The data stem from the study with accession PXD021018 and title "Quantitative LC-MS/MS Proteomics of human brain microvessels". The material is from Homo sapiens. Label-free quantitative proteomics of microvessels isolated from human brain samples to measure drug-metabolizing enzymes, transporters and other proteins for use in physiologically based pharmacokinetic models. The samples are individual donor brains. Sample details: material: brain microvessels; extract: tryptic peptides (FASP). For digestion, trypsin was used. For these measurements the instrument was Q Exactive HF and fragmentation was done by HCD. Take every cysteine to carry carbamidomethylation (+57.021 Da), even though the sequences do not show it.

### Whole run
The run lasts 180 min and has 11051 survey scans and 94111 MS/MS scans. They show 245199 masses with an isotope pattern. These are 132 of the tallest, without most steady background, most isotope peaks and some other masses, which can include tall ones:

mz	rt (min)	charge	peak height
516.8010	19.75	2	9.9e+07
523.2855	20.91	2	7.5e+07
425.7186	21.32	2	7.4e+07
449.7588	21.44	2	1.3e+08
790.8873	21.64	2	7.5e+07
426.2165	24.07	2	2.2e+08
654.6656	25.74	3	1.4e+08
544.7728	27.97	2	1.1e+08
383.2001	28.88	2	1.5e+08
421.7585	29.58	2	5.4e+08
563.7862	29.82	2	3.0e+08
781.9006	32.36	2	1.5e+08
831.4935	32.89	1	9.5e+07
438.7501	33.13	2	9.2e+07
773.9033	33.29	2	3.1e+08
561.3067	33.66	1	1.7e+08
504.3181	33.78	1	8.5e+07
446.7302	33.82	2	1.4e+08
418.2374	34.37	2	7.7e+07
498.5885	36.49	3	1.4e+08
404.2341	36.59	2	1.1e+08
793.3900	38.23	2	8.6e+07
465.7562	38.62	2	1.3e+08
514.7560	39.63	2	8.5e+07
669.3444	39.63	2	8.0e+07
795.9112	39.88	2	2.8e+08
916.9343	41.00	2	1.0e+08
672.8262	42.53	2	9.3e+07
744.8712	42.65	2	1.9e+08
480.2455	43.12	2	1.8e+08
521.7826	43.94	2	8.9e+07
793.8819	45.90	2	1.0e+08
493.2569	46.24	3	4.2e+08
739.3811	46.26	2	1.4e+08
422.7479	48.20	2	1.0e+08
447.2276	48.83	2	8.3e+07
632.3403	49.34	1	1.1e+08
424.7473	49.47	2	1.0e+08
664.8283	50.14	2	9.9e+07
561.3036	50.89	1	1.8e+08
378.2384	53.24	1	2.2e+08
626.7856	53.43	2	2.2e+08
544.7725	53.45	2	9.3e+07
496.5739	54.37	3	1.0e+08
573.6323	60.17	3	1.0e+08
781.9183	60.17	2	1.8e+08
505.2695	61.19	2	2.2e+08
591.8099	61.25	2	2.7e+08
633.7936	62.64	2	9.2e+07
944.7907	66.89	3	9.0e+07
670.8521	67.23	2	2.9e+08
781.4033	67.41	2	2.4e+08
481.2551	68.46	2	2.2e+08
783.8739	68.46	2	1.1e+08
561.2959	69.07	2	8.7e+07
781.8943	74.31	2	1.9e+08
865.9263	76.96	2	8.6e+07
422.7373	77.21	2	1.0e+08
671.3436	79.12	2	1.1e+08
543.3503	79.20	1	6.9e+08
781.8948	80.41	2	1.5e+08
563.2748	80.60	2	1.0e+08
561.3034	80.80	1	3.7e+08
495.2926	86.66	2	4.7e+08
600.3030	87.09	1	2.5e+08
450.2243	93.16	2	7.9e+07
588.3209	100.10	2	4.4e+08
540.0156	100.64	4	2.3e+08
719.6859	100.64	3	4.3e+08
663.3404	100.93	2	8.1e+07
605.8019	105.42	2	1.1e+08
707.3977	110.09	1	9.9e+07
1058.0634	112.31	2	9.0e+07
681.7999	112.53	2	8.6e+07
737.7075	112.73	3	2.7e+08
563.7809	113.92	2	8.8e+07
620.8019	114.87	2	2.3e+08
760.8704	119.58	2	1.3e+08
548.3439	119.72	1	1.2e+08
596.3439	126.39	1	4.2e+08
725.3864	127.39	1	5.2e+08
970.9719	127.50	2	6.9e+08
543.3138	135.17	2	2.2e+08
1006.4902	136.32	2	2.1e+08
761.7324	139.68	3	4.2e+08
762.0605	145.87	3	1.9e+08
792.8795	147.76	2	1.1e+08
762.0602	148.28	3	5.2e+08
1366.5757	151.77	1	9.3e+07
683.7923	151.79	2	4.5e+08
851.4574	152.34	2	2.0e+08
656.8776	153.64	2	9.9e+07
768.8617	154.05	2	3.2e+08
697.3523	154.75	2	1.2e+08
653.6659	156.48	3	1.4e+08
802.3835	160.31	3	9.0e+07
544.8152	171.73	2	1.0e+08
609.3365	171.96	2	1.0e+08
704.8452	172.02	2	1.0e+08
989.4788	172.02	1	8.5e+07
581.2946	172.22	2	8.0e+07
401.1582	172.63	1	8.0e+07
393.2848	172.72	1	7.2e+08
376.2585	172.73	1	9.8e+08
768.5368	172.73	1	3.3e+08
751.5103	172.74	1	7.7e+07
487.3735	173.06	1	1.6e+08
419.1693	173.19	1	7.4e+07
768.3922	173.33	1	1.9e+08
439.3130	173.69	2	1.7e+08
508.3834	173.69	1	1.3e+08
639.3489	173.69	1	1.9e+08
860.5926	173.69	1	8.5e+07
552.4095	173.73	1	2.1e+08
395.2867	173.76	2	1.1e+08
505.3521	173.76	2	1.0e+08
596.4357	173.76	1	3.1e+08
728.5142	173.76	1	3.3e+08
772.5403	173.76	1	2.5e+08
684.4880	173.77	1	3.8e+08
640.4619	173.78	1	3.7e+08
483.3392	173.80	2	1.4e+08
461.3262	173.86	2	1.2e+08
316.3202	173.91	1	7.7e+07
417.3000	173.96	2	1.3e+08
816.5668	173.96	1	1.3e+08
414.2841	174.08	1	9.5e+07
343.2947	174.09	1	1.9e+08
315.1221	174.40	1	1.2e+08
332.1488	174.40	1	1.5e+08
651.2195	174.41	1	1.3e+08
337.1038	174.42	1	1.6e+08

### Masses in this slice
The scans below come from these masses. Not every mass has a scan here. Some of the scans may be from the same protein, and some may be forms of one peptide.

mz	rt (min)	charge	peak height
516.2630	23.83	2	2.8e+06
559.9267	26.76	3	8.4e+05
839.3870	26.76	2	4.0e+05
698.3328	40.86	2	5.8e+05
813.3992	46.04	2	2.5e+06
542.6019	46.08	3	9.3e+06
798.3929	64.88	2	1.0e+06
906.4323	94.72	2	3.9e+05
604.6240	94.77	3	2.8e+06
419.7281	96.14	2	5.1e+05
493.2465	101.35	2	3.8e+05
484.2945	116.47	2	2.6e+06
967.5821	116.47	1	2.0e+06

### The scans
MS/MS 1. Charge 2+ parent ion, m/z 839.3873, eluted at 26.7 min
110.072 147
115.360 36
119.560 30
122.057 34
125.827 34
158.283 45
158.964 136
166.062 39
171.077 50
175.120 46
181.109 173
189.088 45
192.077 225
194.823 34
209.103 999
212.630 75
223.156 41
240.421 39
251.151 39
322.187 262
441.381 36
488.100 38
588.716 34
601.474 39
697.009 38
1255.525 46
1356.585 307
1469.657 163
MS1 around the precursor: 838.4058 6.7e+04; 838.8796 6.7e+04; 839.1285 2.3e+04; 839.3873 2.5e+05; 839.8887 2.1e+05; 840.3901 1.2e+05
Leading candidate: AHITNNTAEEYVCR
Confidence: 85%
Lower-ranked matches: none close
Protein: Protein-glutamine gamma-glutamyltransferase 2 (TGM2, P21980)
Labelled peaks:
imm H 110.072
y1 175.120
a2 181.109
b2 209.103
int HI-CO 223.156
int HI 251.151
b3 322.187
y10 1255.525
y11 1356.585
y12 1469.657

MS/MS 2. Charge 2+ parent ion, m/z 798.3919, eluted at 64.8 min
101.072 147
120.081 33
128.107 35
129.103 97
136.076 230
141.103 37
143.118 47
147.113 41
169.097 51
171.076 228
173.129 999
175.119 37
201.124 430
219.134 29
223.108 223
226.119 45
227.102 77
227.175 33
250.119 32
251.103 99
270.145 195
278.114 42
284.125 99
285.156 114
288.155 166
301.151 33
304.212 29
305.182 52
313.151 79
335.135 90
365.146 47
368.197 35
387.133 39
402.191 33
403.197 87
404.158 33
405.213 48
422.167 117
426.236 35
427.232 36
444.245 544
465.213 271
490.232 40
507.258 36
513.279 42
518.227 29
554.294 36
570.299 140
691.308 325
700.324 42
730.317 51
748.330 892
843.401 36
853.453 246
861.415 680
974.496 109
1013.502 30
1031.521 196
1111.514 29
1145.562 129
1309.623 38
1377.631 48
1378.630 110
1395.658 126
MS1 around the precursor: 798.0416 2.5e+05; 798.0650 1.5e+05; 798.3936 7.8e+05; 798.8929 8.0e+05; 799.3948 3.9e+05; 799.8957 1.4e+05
Leading candidate: TVSYNGILGPECGTK
Confidence: 99%
Lower-ranked matches: none close
Protein: Protein-glutamine gamma-glutamyltransferase 2 (TGM2, P21980)
Labelled peaks:
y1-H2O 129.103
imm Y 136.076
y1 147.113
a2 173.129
b2 201.124
int SY-CO 223.108
int PE 227.102
int IL 227.175
int YN-CO 250.119
int SY 251.103
b3-H2O 270.145
int YN 278.114
int GPE 284.125
int NGI 285.156
b3 288.155
y3 305.182
int YNG 335.135
int SYN 365.146
int PEC 387.133
int SYNG 422.167
y4 465.213
y10-H2O(2+) 507.258
y6 691.308
y7-H2O 730.317
y7 748.330
y8-H2O 843.401
y8 861.415
y9 974.496
y10-H2O 1013.502
y10 1031.521
y11 1145.562
y13-NH3 1378.630
y13 1395.658

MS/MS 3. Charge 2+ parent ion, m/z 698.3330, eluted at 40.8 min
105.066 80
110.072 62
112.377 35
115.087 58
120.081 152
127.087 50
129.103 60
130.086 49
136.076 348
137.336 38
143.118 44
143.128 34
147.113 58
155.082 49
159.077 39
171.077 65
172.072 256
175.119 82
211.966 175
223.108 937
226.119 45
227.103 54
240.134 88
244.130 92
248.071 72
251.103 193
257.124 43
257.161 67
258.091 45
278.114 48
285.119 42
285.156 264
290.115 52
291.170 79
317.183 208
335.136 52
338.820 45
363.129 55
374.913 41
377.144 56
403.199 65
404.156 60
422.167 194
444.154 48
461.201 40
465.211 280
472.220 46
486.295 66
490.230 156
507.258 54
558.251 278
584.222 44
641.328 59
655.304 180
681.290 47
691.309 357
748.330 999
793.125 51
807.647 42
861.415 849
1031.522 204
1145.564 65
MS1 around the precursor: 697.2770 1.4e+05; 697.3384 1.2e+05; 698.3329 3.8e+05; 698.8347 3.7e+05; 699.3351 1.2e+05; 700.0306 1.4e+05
Relative to scan 2, this peptide measures about 200.12 Da lighter. Recurring here: that scan's y1, y4, y6, y7, y8, y10 and y11.
Leading candidate: SYNGILGPECGTK
Confidence: 99%
Lower-ranked matches: none close
Protein: Protein-glutamine gamma-glutamyltransferase 2 (TGM2, P21980)
Labelled peaks:
int GP-CO 127.087
y1-H2O 129.103
y1-NH3 130.086
imm Y 136.076
y1 147.113
int GP 155.082
int GT 159.077
int NG 172.072
a2 223.108
int PE 227.103
b2 251.103
int YN 278.114
int NGI 285.156
int YNG 335.136
b4-H2O 404.156
b4 422.167
int GPEC 444.154
y4 465.211
y10-H2O(2+) 507.258
y6 691.309
y7 748.330
y8 861.415
y10 1031.522
y11 1145.564

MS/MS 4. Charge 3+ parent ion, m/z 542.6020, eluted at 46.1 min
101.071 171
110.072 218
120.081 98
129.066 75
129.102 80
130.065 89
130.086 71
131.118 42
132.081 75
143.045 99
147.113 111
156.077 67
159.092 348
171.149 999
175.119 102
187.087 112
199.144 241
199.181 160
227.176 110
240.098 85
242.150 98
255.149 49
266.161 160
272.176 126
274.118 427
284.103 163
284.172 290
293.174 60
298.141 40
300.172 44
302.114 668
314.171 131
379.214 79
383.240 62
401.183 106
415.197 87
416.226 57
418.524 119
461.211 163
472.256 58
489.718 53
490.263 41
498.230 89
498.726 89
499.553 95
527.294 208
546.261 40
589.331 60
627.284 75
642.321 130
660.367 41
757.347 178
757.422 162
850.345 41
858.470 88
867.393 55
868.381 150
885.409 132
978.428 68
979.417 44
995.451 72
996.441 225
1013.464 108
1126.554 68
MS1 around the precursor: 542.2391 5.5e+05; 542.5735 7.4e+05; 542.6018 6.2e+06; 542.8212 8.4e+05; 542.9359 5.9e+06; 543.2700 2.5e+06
Leading candidate: VVDWIQQDDGSVHK
Confidence: 99%
Lower-ranked matches: none close
Protein: Protein-glutamine gamma-glutamyltransferase 2 (TGM2, P21980)
Labelled peaks:
imm Q 101.071
imm H 110.072
y1-H2O 129.102
y1-NH3 130.086
y1 147.113
imm W 159.092
a2 171.149
b2 199.144
int IQ 242.150
y5-H2O(2+) 255.149
y2-H2O 266.161
int WI-CO 272.176
int DW-CO 274.118
y2 284.172
int WI 300.172
int DW 302.114
b3 314.171
y3 383.240
int VDW 401.183
int DWI 415.197
y9-H2O(2+) 498.230
y9-NH3(2+) 498.726
y5 527.294
y6 642.321
y7 757.347
y8-H2O 867.393
y8-NH3 868.381
y8 885.409
y9-H2O 995.451
y9-NH3 996.441
y9 1013.464
y10 1126.554

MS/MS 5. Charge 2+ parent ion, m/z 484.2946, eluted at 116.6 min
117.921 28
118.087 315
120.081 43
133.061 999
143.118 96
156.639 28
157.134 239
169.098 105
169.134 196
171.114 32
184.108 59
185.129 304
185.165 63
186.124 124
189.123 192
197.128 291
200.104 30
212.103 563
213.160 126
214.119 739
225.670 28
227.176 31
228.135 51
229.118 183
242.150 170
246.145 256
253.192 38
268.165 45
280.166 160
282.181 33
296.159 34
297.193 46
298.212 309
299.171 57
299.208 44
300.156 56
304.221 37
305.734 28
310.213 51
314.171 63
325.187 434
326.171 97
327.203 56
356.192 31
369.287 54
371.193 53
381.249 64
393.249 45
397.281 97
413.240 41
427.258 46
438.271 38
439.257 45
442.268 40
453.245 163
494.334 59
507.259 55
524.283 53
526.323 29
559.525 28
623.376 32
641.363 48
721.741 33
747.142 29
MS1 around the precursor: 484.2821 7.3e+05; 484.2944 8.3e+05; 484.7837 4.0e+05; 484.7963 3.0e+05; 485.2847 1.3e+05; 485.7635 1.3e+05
Leading candidate: ALLVEPVIN
Confidence: 99%
Lower-ranked matches: none close
Protein: Protein-glutamine gamma-glutamyltransferase 2 (TGM2, P21980)
Labelled peaks:
y1 133.061
a2 157.134
b2 185.129
y2-H2O 228.135
y2-NH3 229.118
y2 246.145
b3 298.212
int PVI 310.213
int VEP 326.171
y3-H2O 327.203
a4 369.287
b4 397.281
int LVEP 439.257
y4 442.268
b5 526.323
b6 623.376

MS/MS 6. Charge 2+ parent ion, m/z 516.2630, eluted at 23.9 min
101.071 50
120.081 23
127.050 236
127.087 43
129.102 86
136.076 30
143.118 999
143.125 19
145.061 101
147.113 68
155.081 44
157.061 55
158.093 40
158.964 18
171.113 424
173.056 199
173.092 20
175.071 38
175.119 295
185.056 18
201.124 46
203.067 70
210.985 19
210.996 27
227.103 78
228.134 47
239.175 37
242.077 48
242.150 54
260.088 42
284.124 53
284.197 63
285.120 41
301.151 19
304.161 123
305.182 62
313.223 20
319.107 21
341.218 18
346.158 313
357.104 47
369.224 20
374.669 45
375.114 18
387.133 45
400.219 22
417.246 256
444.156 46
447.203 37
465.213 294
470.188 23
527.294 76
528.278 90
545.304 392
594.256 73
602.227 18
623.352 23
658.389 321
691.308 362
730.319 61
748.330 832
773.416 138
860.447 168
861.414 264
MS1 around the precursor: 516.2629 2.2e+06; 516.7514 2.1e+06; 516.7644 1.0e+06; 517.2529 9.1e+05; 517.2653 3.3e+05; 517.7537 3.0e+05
Compared with scan 3, the neutral mass is about 364.14 Da lighter. Recurring here: scan 3's y1, y4, y6, y7 and y8.
Leading candidate: GILGPECGTK
Confidence: 99%
Lower-ranked matches: none close
Protein: Protein-glutamine gamma-glutamyltransferase 2 (TGM2, P21980)
Labelled peaks:
int GP-CO 127.087
y1-H2O 129.102
a2 143.118
y1 147.113
int GP 155.081
b2 171.113
int PE 227.103
int GPE 284.124
b3 284.197
y3 305.182
a4 313.223
int CGT 319.107
b4 341.218
y6(2+) 346.158
y7(2+) 374.669
int PEC 387.133
int GPEC 444.156
y4-H2O 447.203
y4 465.213
y5 594.256
y6 691.308
y7-H2O 730.319
y7 748.330
y8 861.414

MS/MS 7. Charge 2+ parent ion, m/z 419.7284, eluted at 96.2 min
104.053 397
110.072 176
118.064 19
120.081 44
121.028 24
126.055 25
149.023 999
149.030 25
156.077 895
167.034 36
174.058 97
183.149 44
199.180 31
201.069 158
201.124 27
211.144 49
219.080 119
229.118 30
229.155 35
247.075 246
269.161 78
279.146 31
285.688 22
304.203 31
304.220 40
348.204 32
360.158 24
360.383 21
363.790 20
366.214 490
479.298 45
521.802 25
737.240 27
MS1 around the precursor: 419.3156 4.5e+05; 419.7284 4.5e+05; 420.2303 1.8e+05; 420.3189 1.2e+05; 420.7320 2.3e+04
Leading candidate: MDLLPLH
Confidence: 98%
Lower-ranked matches: none close
Protein: Protein-glutamine gamma-glutamyltransferase 2 (TGM2, P21980)
Labelled peaks:
imm M 104.053
imm H 110.072
y1 156.077
int LP-CO 183.149
int DL-CO 201.124
int LP 211.144
a2 219.080
int DL 229.118
b2 247.075
y2 269.161
y3-H2O 348.204
b3 360.158
y3 366.214
y4 479.298

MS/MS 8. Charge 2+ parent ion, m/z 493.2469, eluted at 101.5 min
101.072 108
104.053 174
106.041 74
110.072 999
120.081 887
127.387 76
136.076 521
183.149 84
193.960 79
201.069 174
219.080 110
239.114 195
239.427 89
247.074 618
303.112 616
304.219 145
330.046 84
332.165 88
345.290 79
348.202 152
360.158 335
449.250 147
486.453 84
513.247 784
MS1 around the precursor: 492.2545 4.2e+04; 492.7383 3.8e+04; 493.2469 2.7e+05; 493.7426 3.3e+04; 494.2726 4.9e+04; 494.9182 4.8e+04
Relative to scan 7, the neutral mass is about 147.04 Da heavier. Recurring here: scan 7's b2 and b3. Shifted by that mass: scan 7's y1 to 303.112 (y2 here), y3 to 513.247 (y4 here).
Leading candidate: MDLLPLHM[+15.9949]
Confidence: 90%
Lower-ranked matches: none close
Protein: Protein-glutamine gamma-glutamyltransferase 2 (TGM2, P21980)
Labelled peaks:
imm M 104.053
imm H 110.072
a2 219.080
y2-CH4SO 239.114
b2 247.074
y2 303.112
a3 332.165
int PLH 348.202
b3 360.158
y4-CH4SO 449.250
y4 513.247

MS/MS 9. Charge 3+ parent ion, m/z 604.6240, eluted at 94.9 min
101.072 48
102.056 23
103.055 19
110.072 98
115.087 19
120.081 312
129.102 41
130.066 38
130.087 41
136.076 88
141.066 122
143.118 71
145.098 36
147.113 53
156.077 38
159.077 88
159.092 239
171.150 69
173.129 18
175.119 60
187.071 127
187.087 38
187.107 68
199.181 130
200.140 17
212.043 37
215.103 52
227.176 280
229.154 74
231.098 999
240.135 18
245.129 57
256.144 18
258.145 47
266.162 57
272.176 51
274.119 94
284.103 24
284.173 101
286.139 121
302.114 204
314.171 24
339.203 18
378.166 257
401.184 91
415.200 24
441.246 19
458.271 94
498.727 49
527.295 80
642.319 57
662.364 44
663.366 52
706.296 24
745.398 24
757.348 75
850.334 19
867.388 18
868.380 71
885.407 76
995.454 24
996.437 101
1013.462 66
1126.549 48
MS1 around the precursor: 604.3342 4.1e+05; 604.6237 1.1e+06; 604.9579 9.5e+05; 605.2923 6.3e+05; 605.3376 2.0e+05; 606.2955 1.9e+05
Compared with scan 4, the neutral mass is about 186.07 Da heavier. The peaks in common include scan 4's y1, y2, y5, y6, y7, y8, y9 and y10.
Leading candidate: ADVVDWIQQDDGSVHK
Confidence: 99%
Lower-ranked matches: none close
Protein: Protein-glutamine gamma-glutamyltransferase 2 (TGM2, P21980)
Labelled peaks:
imm Q 101.072
imm H 110.072
y1-H2O 129.102
y1-NH3 130.087
y1 147.113
a2 159.077
imm W 159.092
b2 187.071
a3 258.145
y2-H2O 266.162
y2 284.173
b3 286.139
int DVV 314.171
int VDW 401.184
int DWI 415.200
y9-NH3(2+) 498.727
y5 527.295
y6 642.319
y7 757.348
y8-H2O 867.388
y8-NH3 868.380
y8 885.407
y9-H2O 995.454
y9-NH3 996.437
y9 1013.462
y10 1126.549

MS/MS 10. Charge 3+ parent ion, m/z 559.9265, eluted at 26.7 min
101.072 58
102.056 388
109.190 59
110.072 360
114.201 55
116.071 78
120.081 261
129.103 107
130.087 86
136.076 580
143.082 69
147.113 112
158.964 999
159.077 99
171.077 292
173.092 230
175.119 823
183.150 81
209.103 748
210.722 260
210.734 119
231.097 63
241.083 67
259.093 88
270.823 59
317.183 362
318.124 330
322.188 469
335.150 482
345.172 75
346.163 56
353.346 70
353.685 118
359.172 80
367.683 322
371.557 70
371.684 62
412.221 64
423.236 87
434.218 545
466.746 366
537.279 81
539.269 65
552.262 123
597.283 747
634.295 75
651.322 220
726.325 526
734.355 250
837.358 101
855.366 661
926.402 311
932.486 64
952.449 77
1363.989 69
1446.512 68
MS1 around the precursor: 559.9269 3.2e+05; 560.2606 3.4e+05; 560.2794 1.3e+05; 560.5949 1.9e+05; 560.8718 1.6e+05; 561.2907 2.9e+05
Same neutral mass as scan 1, at another charge and at about the same time. The peaks in common include scan 1's b2, b3 and y1.
Leading candidate: AHITNNTAEEYVCR
Confidence: 99%
Lower-ranked matches: none close
Protein: Protein-glutamine gamma-glutamyltransferase 2 (TGM2, P21980)
Labelled peaks:
imm E 102.056
imm H 110.072
imm Y 136.076
int TA 173.092
y1 175.119
b2 209.103
int EE-CO 231.097
int EE-H2O 241.083
int EE 259.093
y2-NH3 318.124
b3 322.188
y2 335.150
b7-H2O(2+) 367.683
b4 423.236
y3 434.218
b5 537.279
y4 597.283
b6-NH3 634.295
b6 651.322
y5 726.325
b7-H2O 734.355
y6-H2O 837.358
y6 855.366
y7 926.402
b9 952.449

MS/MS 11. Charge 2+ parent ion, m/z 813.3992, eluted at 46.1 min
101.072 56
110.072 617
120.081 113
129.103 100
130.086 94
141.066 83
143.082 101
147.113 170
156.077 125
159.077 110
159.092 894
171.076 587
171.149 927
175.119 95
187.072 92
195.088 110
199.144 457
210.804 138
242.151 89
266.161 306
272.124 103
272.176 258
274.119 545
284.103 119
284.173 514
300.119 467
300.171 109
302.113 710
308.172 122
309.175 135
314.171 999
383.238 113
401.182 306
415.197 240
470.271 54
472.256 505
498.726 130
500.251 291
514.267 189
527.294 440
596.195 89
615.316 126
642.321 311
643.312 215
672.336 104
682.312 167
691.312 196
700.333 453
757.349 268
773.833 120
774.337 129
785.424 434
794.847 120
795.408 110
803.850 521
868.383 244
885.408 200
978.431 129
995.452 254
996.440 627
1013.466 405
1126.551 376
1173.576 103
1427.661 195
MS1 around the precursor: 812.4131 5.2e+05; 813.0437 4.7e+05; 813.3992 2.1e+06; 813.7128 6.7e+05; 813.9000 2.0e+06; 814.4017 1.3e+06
The same neutral mass as scan 4, at another charge and at about the same time. The peaks in common include scan 4's y2, y3, y5, y6, y7, y8, y9 and y10.
Leading candidate: VVDWIQQDDGSVHK
Confidence: 99%
Lower-ranked matches: none close
Protein: Protein-glutamine gamma-glutamyltransferase 2 (TGM2, P21980)
Labelled peaks:
imm Q 101.072
imm H 110.072
y1-H2O 129.103
y1-NH3 130.086
y1 147.113
imm W 159.092
a2 171.149
b2 199.144
int IQ 242.151
y2-H2O 266.161
int WI-CO 272.176
int DW-CO 274.119
y2 284.173
int WI 300.171
int DW 302.113
b3 314.171
y3 383.238
int VDW 401.182
int DWI 415.197
y4 470.271
a4 472.256
y9-NH3(2+) 498.726
b4 500.251
int VDWI 514.267
y5 527.294
y6 642.321
y7 757.349
y8-NH3 868.383
y8 885.408
y9-H2O 995.452
y9-NH3 996.440
y9 1013.466
y10 1126.551
y12 1427.661

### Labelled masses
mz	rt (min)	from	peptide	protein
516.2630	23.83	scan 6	GILGPECGTK	TGM2
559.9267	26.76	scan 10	AHITNNTAEEYVCR	TGM2
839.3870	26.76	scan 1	AHITNNTAEEYVCR	TGM2
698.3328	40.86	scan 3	SYNGILGPECGTK	TGM2
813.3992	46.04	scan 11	VVDWIQQDDGSVHK	TGM2
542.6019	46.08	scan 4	VVDWIQQDDGSVHK	TGM2
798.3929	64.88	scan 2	TVSYNGILGPECGTK	TGM2
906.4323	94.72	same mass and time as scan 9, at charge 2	ADVVDWIQQDDGSVHK	TGM2
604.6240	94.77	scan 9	ADVVDWIQQDDGSVHK	TGM2
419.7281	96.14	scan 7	MDLLPLH	TGM2
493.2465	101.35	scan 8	MDLLPLHM[+15.9949]	TGM2
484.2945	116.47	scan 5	ALLVEPVIN	TGM2
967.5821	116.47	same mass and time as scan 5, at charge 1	ALLVEPVIN	TGM2

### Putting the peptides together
- Scans 1, 2, 3, 4, 5, 6, 7, 8, 9, 10 and 11: 9 peptides of Protein-glutamine gamma-glutamyltransferase 2 (TGM2, P21980). These scans cover residues 399-414, 493-506, 513-527, 565-573 and 652-659 of its 687 residues.